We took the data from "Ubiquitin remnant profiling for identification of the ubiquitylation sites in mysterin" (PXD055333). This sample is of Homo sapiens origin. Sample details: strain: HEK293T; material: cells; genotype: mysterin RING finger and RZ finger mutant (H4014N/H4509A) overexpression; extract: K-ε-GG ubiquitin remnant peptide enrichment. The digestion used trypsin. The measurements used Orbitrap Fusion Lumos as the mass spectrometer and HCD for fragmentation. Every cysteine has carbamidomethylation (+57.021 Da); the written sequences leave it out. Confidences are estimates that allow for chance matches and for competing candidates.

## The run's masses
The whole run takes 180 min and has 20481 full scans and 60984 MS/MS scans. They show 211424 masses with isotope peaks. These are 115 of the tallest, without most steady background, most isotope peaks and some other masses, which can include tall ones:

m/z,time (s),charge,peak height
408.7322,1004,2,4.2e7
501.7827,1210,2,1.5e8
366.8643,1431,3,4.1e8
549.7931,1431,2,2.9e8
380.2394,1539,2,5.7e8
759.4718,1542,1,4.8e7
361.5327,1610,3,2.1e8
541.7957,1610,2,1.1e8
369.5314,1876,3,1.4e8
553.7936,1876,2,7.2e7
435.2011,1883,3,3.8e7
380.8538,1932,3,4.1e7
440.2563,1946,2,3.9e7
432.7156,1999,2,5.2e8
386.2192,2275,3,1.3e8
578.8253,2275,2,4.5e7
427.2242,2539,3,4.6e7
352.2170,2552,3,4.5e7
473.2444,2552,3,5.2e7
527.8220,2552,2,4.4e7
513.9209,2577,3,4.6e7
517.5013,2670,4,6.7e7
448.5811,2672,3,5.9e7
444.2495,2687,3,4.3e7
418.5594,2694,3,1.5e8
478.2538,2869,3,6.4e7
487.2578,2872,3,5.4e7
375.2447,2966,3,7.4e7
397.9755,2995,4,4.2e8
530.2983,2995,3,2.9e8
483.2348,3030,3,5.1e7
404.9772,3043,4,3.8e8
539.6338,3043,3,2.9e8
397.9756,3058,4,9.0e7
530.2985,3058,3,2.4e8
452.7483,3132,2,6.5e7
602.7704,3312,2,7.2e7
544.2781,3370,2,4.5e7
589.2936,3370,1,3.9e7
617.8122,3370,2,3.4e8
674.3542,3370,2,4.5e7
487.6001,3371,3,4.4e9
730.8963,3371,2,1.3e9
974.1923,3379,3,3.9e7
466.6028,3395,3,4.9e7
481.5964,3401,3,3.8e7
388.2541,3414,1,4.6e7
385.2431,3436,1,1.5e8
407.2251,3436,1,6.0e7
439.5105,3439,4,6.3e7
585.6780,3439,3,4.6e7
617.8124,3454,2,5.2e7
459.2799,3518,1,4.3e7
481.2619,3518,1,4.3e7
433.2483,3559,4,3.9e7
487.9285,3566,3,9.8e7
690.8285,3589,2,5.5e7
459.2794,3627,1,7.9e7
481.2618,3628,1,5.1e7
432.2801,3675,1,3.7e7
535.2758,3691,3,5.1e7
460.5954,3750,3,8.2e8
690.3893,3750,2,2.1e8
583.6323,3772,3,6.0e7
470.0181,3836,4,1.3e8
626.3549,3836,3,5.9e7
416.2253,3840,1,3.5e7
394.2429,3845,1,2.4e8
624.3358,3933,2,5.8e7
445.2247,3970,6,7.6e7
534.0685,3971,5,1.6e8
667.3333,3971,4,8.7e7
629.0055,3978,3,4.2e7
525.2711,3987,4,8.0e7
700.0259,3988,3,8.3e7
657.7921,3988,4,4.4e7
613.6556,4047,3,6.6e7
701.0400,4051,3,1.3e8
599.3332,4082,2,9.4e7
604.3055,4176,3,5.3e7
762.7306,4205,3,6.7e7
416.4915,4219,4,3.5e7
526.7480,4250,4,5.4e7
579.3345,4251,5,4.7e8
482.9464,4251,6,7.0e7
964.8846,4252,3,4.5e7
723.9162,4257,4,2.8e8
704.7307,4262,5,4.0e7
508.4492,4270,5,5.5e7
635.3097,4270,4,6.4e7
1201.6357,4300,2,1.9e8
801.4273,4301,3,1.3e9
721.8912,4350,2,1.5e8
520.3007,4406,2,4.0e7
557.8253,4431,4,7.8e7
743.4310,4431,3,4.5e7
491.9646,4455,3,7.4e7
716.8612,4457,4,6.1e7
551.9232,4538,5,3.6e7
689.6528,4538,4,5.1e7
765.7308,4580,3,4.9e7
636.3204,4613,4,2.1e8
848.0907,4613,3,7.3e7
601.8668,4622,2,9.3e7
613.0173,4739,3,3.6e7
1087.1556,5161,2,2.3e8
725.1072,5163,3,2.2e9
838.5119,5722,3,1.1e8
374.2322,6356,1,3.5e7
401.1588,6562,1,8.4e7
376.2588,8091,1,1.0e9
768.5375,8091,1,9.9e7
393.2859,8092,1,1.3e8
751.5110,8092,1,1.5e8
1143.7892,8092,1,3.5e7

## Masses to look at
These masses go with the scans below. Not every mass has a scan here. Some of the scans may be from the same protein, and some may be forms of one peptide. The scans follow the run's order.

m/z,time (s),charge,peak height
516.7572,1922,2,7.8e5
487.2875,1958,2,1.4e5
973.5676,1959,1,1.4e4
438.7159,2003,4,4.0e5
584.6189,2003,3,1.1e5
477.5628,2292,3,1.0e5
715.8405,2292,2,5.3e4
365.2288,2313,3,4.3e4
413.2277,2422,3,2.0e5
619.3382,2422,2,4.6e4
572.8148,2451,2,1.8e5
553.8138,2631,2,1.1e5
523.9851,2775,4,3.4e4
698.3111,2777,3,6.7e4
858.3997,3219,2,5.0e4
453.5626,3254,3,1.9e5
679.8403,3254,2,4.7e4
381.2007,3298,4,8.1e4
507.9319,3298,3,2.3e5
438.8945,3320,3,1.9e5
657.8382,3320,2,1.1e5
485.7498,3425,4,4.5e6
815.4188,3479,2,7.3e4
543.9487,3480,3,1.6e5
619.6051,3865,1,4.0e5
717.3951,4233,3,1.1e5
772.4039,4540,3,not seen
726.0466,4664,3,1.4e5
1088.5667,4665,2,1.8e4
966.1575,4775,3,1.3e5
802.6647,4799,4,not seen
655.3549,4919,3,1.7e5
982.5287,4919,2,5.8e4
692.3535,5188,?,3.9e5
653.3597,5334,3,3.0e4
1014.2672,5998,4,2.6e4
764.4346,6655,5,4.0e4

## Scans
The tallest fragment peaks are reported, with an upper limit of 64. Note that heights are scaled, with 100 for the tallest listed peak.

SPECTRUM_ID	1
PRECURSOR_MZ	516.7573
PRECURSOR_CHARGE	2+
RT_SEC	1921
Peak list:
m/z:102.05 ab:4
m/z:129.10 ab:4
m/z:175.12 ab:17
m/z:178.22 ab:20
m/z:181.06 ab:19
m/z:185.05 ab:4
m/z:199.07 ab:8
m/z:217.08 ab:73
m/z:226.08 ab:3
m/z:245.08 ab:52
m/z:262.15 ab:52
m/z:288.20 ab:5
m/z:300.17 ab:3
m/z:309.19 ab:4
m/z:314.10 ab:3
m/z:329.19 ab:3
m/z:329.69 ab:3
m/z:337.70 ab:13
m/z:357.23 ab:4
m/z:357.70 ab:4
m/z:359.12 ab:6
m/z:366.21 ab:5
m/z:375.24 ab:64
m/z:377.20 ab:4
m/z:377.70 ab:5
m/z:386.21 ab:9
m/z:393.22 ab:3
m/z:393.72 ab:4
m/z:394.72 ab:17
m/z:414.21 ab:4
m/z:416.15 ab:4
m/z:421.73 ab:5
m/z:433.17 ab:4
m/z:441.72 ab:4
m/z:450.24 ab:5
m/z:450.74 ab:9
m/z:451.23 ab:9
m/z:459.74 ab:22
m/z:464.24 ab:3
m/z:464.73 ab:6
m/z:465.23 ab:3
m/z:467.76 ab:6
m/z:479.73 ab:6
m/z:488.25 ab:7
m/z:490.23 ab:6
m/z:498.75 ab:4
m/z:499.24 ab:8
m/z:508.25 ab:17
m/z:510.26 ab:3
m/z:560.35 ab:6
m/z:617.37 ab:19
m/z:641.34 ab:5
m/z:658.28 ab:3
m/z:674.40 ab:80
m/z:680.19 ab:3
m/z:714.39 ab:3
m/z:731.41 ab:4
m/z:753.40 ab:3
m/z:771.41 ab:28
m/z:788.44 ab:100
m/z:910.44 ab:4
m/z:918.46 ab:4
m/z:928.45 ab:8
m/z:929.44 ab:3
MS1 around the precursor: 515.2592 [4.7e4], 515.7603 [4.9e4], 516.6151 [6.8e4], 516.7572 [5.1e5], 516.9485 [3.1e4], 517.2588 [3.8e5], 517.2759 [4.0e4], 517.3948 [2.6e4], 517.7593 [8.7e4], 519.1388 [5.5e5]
Peak labels: 617.37 y5+; 309.19 y5++; 674.40 y6+; 337.70 y6++; 731.41 y7+; 366.21 y7++; 788.44 y8+; 394.72 y8++; 245.08 b2+; 359.12 b4+; 416.15 b5+; 129.10 y1-H2O+; 329.19 y6-NH3++; 714.39 y7-NH3+; 357.70 y7-NH3++; 771.41 y8-NH3+; 386.21 y8-NH3++; 102.05 a1+; 217.08 a2+; 508.25 parent-NH3++; 300.17 GGGK internal
Match: EDGGGKDRAK, probable, 90%
Source protein: Rhomboid-related protein 2 (RHBDL2, Q9NX52)

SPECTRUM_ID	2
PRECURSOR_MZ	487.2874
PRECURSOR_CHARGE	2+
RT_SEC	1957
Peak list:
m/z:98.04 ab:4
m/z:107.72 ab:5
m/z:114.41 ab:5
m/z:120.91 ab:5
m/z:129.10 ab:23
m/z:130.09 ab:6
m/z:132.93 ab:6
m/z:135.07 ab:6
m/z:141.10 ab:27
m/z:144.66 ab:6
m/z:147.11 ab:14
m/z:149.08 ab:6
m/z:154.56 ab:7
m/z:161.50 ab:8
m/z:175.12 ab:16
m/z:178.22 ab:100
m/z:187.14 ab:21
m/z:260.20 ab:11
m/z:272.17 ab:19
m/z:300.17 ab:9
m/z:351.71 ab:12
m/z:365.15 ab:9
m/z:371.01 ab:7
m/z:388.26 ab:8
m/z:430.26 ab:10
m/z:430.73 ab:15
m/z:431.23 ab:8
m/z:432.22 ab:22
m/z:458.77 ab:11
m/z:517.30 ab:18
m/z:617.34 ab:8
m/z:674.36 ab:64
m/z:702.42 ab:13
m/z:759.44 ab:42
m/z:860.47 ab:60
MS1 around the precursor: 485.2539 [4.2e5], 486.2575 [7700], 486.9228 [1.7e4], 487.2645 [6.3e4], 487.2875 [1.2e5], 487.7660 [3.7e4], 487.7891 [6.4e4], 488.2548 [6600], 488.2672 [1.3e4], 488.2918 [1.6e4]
Peak labels: 147.11 y1+; 260.20 y2+; 388.26 y3+; 517.30 y4+; 759.44 y5+; 129.10 y1-H2O+; 130.09 y1-NH3+; 187.14 a2+
Match: LTK[+114.0429]EQLK, confident, 98%
Source protein: Serpin H1 (SERPINH1, P50454) (or a close relative)

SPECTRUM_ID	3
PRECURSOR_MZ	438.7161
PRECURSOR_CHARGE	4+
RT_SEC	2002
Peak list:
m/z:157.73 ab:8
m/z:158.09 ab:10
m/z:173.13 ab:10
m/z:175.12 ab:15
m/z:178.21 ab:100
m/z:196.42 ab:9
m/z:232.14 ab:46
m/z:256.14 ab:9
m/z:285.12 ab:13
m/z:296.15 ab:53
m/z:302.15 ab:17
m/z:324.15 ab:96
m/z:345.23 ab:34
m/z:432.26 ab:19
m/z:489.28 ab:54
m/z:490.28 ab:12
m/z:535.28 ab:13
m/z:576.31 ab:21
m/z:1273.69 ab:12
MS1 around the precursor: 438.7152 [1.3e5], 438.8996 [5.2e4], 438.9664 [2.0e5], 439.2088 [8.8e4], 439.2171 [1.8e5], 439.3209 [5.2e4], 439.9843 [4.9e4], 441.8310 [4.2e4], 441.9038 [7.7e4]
Peak labels: 175.12 y1+; 232.14 y2+; 345.23 y3+; 432.26 y4+; 489.28 y5+; 576.31 y6+; 158.09 y1-NH3+
Match: HGVSHK[+114.0429]VDDSSGSIGR, probable, 90%
Source protein: Glycine--tRNA ligase (GARS1, P41250)

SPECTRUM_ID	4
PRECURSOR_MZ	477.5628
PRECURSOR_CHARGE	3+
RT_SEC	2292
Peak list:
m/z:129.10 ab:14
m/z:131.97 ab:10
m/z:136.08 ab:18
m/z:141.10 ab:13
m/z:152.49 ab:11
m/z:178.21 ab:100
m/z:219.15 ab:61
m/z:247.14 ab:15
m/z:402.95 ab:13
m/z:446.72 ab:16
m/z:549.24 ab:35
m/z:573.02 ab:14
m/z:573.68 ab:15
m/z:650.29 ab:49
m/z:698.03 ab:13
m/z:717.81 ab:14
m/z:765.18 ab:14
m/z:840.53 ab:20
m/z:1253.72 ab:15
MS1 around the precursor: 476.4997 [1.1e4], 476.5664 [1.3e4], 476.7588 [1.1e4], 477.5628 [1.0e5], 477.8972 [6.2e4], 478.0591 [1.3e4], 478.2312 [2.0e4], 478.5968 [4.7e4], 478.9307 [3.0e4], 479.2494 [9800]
Peak labels: 549.24 y5+; 650.29 y6+; 446.72 y7++; 247.14 b2+; 129.10 y1-H2O+; 219.15 a2+; 136.08 imm Y
Match: FVYEK[+114.0429]TGGCQK, probable, 90%
Source protein: Ubiquitin carboxyl-terminal hydrolase 10 (USP10, Q14694)

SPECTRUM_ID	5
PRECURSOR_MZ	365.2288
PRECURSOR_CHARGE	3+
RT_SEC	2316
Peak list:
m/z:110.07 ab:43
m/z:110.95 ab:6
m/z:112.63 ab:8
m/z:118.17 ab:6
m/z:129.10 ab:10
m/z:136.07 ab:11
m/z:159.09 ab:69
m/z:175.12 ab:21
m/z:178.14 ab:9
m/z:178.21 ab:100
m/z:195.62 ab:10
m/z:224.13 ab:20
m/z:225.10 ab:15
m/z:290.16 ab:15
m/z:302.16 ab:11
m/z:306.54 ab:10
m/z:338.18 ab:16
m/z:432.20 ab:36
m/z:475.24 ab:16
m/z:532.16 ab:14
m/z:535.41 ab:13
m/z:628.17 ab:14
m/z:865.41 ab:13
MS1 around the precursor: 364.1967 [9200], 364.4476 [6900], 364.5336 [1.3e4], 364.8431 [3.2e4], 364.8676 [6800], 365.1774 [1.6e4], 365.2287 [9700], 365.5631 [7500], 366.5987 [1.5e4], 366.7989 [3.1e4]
Peak labels: none
Match: no confident match

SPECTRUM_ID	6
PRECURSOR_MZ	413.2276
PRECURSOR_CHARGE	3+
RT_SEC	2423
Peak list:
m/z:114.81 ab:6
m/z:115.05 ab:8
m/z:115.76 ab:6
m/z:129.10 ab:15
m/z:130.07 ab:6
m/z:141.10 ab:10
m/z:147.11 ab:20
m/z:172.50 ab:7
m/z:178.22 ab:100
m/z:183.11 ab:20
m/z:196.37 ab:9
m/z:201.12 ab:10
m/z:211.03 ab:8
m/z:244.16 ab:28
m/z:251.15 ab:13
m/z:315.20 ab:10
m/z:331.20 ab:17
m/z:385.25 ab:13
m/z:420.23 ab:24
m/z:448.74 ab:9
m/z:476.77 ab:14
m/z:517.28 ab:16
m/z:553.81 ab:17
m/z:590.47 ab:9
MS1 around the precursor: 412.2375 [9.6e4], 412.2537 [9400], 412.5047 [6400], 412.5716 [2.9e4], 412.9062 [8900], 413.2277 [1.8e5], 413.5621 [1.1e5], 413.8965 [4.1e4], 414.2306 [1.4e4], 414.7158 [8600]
Peak labels: 147.11 y1+; 244.16 y2+; 331.20 y3+; 517.28 y4+; 448.74 y6++; 129.10 y1-H2O+; 201.12 a2+
Match: EVLHK[+114.0429]WSPK, probable, 95%
Source protein: Mitochondrial outer membrane protein SLC25A46 (SLC25A46, Q96AG3)

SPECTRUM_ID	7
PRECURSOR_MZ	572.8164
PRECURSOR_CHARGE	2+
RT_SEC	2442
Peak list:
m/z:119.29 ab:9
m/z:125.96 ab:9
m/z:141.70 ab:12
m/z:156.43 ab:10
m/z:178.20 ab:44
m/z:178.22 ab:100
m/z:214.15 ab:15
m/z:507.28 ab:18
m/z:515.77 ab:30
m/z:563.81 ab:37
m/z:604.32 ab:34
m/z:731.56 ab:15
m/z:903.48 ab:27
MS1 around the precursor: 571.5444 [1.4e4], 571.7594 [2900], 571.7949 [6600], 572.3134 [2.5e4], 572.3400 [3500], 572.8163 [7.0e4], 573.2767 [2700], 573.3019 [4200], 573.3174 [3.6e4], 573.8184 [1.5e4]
Peak labels: 604.32 y5+; 903.48 y7+; 214.15 a2+; 563.81 parent-H2O++
Match: QIGK[+114.0429]MLNAR, probable, 90%
Source protein: Vesicle-fusing ATPase (NSF, P46459)

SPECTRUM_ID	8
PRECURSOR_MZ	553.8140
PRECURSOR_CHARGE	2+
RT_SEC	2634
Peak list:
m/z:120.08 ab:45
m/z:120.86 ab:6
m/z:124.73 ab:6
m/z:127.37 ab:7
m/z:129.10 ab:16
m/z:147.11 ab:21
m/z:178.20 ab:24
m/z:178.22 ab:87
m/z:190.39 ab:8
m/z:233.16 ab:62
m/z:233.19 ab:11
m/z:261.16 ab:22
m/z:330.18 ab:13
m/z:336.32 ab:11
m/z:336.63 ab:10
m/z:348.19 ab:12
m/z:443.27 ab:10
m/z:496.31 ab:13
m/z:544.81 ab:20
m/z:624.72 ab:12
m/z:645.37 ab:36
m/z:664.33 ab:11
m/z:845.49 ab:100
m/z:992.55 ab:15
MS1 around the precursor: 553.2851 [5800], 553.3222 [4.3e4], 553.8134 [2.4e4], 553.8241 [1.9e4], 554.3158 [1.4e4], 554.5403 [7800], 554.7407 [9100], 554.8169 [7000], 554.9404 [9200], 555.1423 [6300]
Peak labels: none
Match: unassigned

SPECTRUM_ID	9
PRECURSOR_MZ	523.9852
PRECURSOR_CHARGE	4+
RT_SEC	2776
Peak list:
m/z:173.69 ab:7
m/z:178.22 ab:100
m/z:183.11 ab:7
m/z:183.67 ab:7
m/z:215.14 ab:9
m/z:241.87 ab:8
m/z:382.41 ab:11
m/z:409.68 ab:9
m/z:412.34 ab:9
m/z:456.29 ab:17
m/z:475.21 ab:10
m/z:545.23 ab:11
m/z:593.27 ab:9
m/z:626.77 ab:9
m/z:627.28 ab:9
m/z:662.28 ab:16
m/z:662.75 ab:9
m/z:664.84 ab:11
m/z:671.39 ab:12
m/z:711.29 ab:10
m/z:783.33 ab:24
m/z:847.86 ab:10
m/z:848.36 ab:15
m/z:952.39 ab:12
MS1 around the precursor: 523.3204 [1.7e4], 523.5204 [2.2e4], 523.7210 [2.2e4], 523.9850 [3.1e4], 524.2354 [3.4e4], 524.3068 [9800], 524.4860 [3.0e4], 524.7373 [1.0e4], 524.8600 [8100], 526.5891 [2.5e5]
Peak labels: 952.39 y6+; 545.23 y7++; 626.77 y8++; 662.28 y9++; 783.33 y12++; 847.86 y13++; 627.28 y8++ isotope; 848.36 y13++ isotope
Match: GDLLEGANAYHCEK[+114.0429]CNK, probable, 85% / GDLLEGANAYHCEKCNK[+114.0429], unlikely, 5%
Source protein: Ubiquitin carboxyl-terminal hydrolase 9X (USP9X, Q93008)

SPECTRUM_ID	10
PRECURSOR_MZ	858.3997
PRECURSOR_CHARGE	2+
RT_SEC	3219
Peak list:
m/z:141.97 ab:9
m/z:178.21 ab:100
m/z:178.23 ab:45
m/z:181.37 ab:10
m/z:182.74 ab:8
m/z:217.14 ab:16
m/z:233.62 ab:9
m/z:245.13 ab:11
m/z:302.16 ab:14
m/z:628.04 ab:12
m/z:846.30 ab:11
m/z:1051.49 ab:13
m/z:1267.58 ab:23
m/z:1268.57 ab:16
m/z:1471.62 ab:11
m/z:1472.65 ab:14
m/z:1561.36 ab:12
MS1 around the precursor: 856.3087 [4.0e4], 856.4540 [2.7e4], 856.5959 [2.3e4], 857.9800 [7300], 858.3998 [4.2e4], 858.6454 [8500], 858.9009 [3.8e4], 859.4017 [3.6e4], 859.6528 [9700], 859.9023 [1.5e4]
Peak labels: 1051.49 y8+; 1267.58 y10+; 245.13 b2+; 302.16 b3+; 217.14 a2+
Match: MIGFSETAK[+114.0429]CQAMK, likely, 80% / MIGFSETAKCQAMK[+114.0429], unlikely, 5%
Source protein: Vesicle-fusing ATPase (NSF, P46459)

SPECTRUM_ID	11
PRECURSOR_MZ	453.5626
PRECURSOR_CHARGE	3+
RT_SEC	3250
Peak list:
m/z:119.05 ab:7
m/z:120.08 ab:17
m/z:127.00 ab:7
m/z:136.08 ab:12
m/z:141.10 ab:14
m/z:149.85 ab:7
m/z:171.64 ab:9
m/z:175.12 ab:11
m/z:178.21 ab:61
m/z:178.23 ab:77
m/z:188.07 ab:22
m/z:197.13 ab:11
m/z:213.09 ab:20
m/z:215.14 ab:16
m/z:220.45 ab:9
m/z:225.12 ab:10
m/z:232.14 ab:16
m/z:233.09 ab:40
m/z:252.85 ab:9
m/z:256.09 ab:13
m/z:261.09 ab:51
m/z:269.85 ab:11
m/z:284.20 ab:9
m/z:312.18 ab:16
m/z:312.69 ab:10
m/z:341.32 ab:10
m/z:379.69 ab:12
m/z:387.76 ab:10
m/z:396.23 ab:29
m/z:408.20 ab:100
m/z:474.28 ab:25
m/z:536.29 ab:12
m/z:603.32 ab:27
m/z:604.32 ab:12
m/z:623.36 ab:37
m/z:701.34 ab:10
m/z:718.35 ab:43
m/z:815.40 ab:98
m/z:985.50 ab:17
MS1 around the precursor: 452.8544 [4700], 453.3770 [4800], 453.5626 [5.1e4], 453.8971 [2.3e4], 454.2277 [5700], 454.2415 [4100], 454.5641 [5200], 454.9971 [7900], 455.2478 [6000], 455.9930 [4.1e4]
Peak labels: 175.12 y1+; 232.14 y2+; 474.28 y3+; 603.32 y4+; 718.35 y5+; 815.40 y6+; 408.20 y6++; 985.50 y8+; 261.09 b2+; 233.09 a2+; 213.09 PD internal; 284.20 IGL internal
Match: MEIGLPDEK[+114.0429]GR, confident, 99%
Source protein: Vesicle-fusing ATPase (NSF, P46459)

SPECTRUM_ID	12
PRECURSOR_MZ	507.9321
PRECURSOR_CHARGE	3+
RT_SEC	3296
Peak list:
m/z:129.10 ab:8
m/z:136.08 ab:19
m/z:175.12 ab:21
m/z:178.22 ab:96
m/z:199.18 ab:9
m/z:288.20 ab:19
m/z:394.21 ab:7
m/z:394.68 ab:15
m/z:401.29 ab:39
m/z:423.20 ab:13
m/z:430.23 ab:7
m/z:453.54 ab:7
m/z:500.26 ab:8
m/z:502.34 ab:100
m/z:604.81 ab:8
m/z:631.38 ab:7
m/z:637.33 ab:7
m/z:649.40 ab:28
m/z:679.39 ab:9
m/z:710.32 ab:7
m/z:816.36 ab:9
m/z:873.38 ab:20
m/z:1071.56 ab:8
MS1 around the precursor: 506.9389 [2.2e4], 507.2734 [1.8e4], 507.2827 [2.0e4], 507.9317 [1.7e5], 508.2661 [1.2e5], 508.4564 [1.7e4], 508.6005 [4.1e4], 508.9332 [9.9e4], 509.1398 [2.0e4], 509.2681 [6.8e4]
Peak labels: 175.12 y1+; 288.20 y2+; 401.29 y3+; 502.34 y4+; 649.40 y5+; 1071.56 y9+; 604.81 y10++; 710.32 b6+; 873.38 b7+; 136.08 imm Y
Match: AK[+114.0429]HSGDYFTLLR, confident, 99%
Source protein: Ubiquitin carboxyl-terminal hydrolase 9X (USP9X, Q93008)

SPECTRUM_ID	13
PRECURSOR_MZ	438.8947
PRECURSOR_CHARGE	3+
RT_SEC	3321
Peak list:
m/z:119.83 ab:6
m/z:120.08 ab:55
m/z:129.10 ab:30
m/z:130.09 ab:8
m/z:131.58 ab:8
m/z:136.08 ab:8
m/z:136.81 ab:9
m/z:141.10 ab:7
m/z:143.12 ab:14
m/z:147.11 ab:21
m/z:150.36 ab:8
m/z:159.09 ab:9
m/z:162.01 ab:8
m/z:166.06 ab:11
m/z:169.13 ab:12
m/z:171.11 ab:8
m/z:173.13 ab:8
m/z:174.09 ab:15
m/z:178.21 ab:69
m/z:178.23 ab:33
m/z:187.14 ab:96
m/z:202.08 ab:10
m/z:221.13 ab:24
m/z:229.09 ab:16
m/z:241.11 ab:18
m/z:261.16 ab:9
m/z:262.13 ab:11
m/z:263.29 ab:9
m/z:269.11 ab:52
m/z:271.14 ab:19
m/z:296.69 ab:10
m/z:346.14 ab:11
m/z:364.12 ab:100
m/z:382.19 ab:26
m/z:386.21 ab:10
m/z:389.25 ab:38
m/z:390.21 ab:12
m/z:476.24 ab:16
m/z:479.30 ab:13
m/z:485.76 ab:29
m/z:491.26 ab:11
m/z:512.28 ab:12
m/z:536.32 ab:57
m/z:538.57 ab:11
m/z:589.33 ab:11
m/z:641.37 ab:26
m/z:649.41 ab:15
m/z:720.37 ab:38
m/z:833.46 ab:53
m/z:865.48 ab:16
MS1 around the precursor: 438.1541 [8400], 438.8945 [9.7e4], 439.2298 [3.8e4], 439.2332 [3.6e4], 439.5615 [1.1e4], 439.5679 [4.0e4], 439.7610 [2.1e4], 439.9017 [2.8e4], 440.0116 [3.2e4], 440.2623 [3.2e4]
Peak labels: 147.11 y1+; 389.25 y2+; 536.32 y3+; 649.41 y4+; 865.48 y6+; 202.08 b2+; 129.10 y1-H2O+; 130.09 y1-NH3+; 174.09 a2+; 120.08 imm F
Match: NSTFSEIFK[+114.0429]K, confident, 99%
Source protein: Transketolase (TKT, P29401)

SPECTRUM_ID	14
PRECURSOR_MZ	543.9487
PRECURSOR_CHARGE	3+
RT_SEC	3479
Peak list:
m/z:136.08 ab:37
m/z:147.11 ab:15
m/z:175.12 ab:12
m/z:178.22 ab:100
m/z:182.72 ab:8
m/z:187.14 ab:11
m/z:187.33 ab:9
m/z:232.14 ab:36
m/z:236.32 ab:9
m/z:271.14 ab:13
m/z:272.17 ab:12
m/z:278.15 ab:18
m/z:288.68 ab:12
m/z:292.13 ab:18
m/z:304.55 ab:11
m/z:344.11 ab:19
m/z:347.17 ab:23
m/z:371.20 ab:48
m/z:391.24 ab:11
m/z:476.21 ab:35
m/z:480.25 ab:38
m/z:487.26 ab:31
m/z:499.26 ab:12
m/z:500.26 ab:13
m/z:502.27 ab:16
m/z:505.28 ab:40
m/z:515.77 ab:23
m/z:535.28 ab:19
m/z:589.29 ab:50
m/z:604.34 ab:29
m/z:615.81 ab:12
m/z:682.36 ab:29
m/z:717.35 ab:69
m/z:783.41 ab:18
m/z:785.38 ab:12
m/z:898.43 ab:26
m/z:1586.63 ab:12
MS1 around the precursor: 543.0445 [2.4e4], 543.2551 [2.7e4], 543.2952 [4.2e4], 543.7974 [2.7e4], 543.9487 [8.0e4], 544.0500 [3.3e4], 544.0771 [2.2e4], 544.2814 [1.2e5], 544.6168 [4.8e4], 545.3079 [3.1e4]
Peak labels: 147.11 y1+; 278.15 y2+; 391.24 y3+; 682.36 y5+; 783.41 y6+; 898.43 y7+; 505.28 b3+; 604.34 b4+; 502.27 y4-NH3+; 136.08 imm Y
Match: YK[+114.0429]VVQDTYQIMK, confident, 99%
Source protein: Hepatocyte growth factor-regulated tyrosine kinase substrate (HGS, O14964)

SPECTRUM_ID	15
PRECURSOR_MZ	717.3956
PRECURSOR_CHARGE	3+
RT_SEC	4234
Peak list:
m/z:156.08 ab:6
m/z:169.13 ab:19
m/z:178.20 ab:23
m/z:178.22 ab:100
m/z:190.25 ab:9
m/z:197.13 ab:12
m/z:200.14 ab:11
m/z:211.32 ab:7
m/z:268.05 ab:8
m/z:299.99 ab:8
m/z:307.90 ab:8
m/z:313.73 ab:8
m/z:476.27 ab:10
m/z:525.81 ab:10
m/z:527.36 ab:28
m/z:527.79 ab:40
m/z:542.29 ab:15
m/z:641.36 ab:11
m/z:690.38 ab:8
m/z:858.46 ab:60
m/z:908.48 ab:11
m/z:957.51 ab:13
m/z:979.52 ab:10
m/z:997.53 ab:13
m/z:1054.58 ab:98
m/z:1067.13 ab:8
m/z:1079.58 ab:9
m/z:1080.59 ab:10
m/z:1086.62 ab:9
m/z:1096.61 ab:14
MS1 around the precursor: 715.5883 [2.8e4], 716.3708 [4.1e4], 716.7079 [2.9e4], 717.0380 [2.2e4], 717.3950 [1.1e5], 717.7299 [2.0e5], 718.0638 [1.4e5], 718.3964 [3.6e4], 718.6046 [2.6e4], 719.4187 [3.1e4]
Peak labels: 527.36 y5+; 858.46 y8+; 1054.58 y10+; 527.79 y10++; 997.53 b8+; 1096.61 b9+; 690.38 b12++; 979.52 b8-H2O+; 1079.58 b9-NH3+; 200.14 a2+; 169.13 VP-CO internal; 197.13 VP internal; 542.29 K[+114.0429]EGL internal; 1080.59 b9-NH3+ isotope
Match: QVEVK[+114.0429]EGLVPVSEDPVAIK, probable, 90%
Source protein: Ubiquitin carboxyl-terminal hydrolase 10 (USP10, Q14694)

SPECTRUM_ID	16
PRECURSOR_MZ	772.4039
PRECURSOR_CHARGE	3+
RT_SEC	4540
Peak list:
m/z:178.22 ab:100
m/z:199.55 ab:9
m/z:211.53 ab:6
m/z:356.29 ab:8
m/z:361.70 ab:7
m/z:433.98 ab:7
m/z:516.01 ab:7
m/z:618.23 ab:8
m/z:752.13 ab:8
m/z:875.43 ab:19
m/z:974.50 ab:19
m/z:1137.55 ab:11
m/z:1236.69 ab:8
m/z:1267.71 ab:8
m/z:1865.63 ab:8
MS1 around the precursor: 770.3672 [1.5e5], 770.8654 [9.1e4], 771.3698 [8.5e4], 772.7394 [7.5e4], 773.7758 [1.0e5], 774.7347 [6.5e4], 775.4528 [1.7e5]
Peak labels: 875.43 y8+; 974.50 y9+; 1137.55 y10+
Match: VVNGPEILNK[+114.0429]YVGESEANIR, possible, 60%
Source protein: Vesicle-fusing ATPase (NSF, P46459), if the peptide is right

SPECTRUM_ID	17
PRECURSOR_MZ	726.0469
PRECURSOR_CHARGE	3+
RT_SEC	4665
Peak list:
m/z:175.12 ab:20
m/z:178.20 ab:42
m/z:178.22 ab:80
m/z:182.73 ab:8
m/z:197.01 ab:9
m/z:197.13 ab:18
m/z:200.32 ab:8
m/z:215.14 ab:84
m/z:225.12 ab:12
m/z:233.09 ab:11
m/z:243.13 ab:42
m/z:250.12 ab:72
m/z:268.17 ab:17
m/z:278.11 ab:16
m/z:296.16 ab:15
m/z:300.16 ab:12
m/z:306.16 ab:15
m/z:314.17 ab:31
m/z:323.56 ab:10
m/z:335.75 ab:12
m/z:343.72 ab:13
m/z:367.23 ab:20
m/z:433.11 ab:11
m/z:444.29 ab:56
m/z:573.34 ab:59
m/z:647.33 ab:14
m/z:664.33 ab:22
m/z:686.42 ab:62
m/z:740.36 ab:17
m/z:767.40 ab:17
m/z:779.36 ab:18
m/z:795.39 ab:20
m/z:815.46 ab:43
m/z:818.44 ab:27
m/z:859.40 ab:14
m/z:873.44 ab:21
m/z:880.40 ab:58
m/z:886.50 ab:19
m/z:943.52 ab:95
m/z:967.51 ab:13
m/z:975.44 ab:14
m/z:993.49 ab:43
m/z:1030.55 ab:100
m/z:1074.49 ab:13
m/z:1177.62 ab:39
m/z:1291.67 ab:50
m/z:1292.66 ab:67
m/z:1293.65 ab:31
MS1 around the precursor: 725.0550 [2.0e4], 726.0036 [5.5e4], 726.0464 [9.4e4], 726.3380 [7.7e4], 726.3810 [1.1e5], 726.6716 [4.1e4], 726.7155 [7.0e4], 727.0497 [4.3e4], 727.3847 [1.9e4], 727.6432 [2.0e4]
Peak labels: 175.12 y1+; 444.29 y4+; 573.34 y5+; 686.42 y6+; 343.72 y6++; 815.46 y7+; 886.50 y8+; 943.52 y9+; 1030.55 y10+; 1177.62 y11+; 1291.67 y12+; 767.40 y13++; 967.51 y17++; 243.13 b2+; 314.17 b3+; 873.44 y15-H2O++; 225.12 b2-H2O+; 296.16 b3-H2O+; 215.14 a2+; 1292.66 y12+ isotope
Match: ELAVETK[+114.0429]NFSGAELEGLVR, confident, 99%
Source protein: Vesicle-fusing ATPase (NSF, P46459)

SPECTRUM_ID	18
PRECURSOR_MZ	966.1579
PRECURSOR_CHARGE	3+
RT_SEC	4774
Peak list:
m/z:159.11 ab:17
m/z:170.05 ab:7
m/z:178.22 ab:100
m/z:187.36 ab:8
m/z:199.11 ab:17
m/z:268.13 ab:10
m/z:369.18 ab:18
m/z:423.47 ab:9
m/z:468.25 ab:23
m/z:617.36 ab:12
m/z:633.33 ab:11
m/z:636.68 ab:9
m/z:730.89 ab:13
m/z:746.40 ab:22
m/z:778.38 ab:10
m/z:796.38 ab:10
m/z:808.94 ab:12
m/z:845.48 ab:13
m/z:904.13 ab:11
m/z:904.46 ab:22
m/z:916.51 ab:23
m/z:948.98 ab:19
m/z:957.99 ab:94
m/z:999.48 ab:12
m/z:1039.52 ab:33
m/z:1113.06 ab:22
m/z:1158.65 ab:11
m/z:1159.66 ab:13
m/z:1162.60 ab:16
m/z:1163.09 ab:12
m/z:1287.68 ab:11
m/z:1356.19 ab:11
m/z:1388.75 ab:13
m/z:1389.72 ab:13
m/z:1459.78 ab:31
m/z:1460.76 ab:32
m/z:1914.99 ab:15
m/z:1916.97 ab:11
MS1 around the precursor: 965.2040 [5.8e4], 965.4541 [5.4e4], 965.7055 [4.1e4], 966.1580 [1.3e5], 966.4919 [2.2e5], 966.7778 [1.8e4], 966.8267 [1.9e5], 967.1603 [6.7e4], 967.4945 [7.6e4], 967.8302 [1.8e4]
Peak labels: 617.36 y6+; 746.40 y7+; 845.48 y8+; 916.51 y9+; 1158.65 y10+; 1287.68 y11+; 1388.75 y12+; 1459.78 y13+; 1914.99 y18+; 957.99 y18++; 1039.52 y19++; 1113.06 y20++; 1162.60 y21++; 904.13 y25+++; 948.98 y18-H2O++; 159.11 a2+; 199.11 PT internal; 633.33 PTSTVF internal; 904.46 y25+++ isotope; 1159.66 y10+ isotope
Match: SVPTSTVFYPSDGVATEK[+114.0429]AVELAANTK, probable, 90%
Source protein: Transketolase (TKT, P29401)

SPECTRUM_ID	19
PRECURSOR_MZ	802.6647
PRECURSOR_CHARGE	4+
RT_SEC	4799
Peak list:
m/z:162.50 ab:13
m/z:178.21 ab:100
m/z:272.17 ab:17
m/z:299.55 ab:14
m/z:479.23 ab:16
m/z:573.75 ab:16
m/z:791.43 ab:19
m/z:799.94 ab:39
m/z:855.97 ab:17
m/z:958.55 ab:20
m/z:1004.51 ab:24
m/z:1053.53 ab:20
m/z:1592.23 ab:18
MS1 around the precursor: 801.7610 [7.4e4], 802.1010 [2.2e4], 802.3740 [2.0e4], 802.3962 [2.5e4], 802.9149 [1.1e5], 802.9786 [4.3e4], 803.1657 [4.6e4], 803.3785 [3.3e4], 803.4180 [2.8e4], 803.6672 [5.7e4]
Peak labels: 272.17 y2+; 958.55 y7+; 799.94 y13++; 1004.51 b9+; 791.43 y13-NH3++
Match: GIYKDDIAQVDYVEPSQNTISLK[+114.0429]MIPR, possible, 60%
Source protein: Transcription elongation factor SPT5 (SUPT5H, O00267), if the peptide is right

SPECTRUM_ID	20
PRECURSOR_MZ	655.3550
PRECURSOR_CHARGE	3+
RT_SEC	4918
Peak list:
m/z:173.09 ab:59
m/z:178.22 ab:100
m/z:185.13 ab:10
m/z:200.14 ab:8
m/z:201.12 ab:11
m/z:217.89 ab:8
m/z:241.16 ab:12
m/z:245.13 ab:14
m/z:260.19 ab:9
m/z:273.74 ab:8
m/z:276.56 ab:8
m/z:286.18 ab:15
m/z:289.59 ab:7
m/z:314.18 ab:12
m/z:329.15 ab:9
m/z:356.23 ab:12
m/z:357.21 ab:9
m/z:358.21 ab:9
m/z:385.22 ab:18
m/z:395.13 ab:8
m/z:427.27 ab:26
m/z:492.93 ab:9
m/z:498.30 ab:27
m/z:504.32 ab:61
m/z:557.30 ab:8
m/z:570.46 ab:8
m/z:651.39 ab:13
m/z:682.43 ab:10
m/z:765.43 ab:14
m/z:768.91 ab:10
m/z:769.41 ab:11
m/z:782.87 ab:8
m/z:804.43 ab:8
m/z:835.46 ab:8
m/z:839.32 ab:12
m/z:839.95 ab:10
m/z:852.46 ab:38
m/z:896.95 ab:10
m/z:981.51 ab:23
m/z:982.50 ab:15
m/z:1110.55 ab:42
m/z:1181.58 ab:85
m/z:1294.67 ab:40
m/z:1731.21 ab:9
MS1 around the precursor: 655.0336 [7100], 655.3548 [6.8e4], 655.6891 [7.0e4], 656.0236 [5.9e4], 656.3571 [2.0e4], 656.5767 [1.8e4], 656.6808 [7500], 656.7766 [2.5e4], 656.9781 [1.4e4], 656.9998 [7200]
Peak labels: 260.19 y2+; 504.32 y4+; 651.39 y5+; 765.43 y6+; 852.46 y7+; 981.51 y8+; 1110.55 y9+; 1181.58 y10+; 1294.67 y11+; 768.91 y12++; 804.43 y13++; 839.95 y14++; 173.09 b2+; 286.18 b3+; 357.21 b4+; 185.13 AL internal; 245.13 FP internal; 314.18 AK[+114.0429] internal; 356.23 K[+114.0429]I internal; 358.21 PFI internal; 385.22 AAK[+114.0429] internal; 427.27 AK[+114.0429]I internal; 498.30 LAAK[+114.0429] internal; 769.41 y12++ isotope
Match: TALAAK[+114.0429]IAEESNFPFIK, confident, 99%
Source protein: Vesicle-fusing ATPase (NSF, P46459)

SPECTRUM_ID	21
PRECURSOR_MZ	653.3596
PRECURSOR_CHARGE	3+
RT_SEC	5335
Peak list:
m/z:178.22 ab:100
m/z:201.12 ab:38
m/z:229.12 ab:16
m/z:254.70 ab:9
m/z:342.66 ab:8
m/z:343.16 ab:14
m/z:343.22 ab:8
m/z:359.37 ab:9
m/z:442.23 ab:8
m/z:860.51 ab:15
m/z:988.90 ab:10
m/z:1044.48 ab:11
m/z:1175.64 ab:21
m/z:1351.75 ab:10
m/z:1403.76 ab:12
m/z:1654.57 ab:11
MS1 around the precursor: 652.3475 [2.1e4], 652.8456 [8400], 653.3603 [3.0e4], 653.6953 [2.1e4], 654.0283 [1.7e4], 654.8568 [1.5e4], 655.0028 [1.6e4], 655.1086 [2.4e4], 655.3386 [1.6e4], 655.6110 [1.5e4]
Peak labels: 860.51 y6+; 1175.64 y9+; 1403.76 y11+; 229.12 b2+; 442.23 b4+; 201.12 a2+; 343.16 NID internal
Match: DIVNIDISEVVIK[+114.0429]QMK, likely, 80% / DIVNIDISEVVIKQMK[+114.0429], unlikely, 5%
Source protein: eEF1A lysine and N-terminal methyltransferase (METTL13, Q8N6R0)

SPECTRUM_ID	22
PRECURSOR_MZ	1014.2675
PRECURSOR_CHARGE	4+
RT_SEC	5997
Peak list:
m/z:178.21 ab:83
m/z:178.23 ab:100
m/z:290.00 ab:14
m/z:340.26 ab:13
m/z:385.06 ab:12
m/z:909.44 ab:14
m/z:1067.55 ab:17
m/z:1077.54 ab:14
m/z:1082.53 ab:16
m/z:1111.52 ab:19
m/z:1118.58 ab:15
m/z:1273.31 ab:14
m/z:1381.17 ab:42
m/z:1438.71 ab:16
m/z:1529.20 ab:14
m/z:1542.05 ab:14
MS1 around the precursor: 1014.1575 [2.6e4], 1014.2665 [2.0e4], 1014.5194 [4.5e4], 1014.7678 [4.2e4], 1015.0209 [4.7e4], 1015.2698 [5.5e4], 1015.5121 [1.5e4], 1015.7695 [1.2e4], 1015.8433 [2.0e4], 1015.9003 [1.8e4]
Peak labels: 1111.52 y8+; 1381.17 y22++; 340.26 b3+; 1067.55 b9+
Match: ILLLQNDPCLLPEVCLLYNKGEALYGYCNLK[+114.0429]DK, possible, 50% / ILLLQNDPCLLPEVCLLYNKGEALYGYCNLKDK[+114.0429], unlikely, 10%
Source protein: Zinc finger CCCH-type antiviral protein 1-like (ZC3HAV1L, Q96H79), if the peptide is right

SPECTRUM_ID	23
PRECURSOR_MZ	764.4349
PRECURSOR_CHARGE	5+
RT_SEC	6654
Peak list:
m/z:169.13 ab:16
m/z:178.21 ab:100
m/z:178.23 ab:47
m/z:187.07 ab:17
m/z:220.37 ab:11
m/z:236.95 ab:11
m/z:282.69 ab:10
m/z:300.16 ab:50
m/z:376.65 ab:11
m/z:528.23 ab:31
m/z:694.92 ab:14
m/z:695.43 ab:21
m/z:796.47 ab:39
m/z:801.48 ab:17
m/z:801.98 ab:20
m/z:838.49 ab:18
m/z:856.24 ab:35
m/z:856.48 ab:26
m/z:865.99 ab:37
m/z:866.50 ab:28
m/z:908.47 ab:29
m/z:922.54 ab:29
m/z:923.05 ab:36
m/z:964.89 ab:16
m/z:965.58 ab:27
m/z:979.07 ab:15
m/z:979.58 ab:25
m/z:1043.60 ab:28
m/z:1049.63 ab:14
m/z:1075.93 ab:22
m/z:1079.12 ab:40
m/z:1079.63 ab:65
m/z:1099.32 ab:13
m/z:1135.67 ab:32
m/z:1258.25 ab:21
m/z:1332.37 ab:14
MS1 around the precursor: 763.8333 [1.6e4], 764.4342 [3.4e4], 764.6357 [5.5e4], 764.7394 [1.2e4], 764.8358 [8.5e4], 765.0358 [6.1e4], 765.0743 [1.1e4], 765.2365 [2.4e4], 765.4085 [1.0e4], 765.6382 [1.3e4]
Peak labels: 796.47 y7+; 694.92 y12++; 801.48 y14++; 865.99 y15++; 922.54 y16++; 979.07 y17++; 1043.60 y18++; 1079.12 y19++; 1135.67 y20++; 964.89 y25+++; 187.07 b2+; 300.16 b3+; 528.23 PVSED internal; 695.43 y12++ isotope; 801.98 y14++ isotope; 1079.63 y19++ isotope
Match: EGLVPVSEDPVAIK[+114.0429]IAELLENVTLIHKPVSLQPR, probable, 90%
Source protein: Ubiquitin carboxyl-terminal hydrolase 10 (USP10, Q14694)

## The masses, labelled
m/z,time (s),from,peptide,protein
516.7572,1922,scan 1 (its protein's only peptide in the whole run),EDGGGKDRAK,RHBDL2 (rests on one peptide)
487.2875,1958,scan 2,LTK[+114.0429]EQLK,SERPINH1 (or a close relative)
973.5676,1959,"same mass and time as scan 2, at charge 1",LTK[+114.0429]EQLK,SERPINH1 (or a close relative)
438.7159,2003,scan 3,HGVSHK[+114.0429]VDDSSGSIGR,GARS1
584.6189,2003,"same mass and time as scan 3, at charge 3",HGVSHK[+114.0429]VDDSSGSIGR,GARS1
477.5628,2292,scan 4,FVYEK[+114.0429]TGGCQK,USP10
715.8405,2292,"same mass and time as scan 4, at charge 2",FVYEK[+114.0429]TGGCQK,USP10
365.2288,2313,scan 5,unlabelled,-
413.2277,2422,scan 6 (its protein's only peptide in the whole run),EVLHK[+114.0429]WSPK,SLC25A46 (rests on one peptide)
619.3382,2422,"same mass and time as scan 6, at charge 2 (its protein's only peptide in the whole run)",EVLHK[+114.0429]WSPK,SLC25A46 (rests on one peptide)
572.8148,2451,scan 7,QIGK[+114.0429]MLNAR,NSF
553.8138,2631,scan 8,unlabelled,-
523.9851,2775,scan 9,GDLLEGANAYHCEK[+114.0429]CNK (site uncertain),USP9X
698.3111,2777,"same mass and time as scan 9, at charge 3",GDLLEGANAYHCEK[+114.0429]CNK (site uncertain),USP9X
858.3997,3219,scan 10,MIGFSETAK[+114.0429]CQAMK (site uncertain),NSF
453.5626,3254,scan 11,MEIGLPDEK[+114.0429]GR,NSF
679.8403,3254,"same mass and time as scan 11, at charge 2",MEIGLPDEK[+114.0429]GR,NSF
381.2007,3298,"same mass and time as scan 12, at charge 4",AK[+114.0429]HSGDYFTLLR,USP9X
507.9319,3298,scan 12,AK[+114.0429]HSGDYFTLLR,USP9X
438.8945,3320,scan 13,NSTFSEIFK[+114.0429]K,TKT
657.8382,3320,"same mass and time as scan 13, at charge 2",NSTFSEIFK[+114.0429]K,TKT
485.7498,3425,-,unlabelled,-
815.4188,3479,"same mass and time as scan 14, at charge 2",YK[+114.0429]VVQDTYQIMK,HGS
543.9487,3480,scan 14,YK[+114.0429]VVQDTYQIMK,HGS
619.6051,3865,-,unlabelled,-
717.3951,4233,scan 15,QVEVK[+114.0429]EGLVPVSEDPVAIK,USP10
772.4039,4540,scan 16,VVNGPEILNK[+114.0429]YVGESEANIR (uncertain),"NSF, if the peptide is right"
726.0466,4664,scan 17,ELAVETK[+114.0429]NFSGAELEGLVR,NSF
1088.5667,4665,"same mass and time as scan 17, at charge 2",ELAVETK[+114.0429]NFSGAELEGLVR,NSF
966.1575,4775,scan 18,SVPTSTVFYPSDGVATEK[+114.0429]AVELAANTK,TKT
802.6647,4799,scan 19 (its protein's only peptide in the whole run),GIYKDDIAQVDYVEPSQNTISLK[+114.0429]MIPR (uncertain),"SUPT5H, if the peptide is right (rests on one peptide)"
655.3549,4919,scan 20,TALAAK[+114.0429]IAEESNFPFIK,NSF
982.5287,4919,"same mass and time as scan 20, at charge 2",TALAAK[+114.0429]IAEESNFPFIK,NSF
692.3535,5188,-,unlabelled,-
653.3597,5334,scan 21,DIVNIDISEVVIK[+114.0429]QMK (site uncertain),METTL13
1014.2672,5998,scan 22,ILLLQNDPCLLPEVCLLYNKGEALYGYCNLK[+114.0429]DK (only a guess),"ZC3HAV1L, if the peptide is right"
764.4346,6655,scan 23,EGLVPVSEDPVAIK[+114.0429]IAELLENVTLIHKPVSLQPR,USP10

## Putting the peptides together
- Scans 4, 15 and 23: 3 peptides of Ubiquitin carboxyl-terminal hydrolase 10 (USP10, Q14694). These scans cover residues 377-415 and 689-699 of its 798 residues.
- Scans 7, 10, 11, 17 and 20: 5 peptides of Vesicle-fusing ATPase (NSF, P46459). These scans cover residues 272-280, 393-403, 428-446, 550-566 and 573-586 of its 744 residues. Scan 16 may belong here too.
- Scans 9 and 12: 2 peptides of Ubiquitin carboxyl-terminal hydrolase 9X (USP9X, Q93008). These scans cover residues 1369-1380 and 1760-1776 of its 2554 residues.
- Scans 13 and 18: 2 peptides of Transketolase (TKT, P29401). These scans cover residues 344-353 and 439-465 of its 623 residues.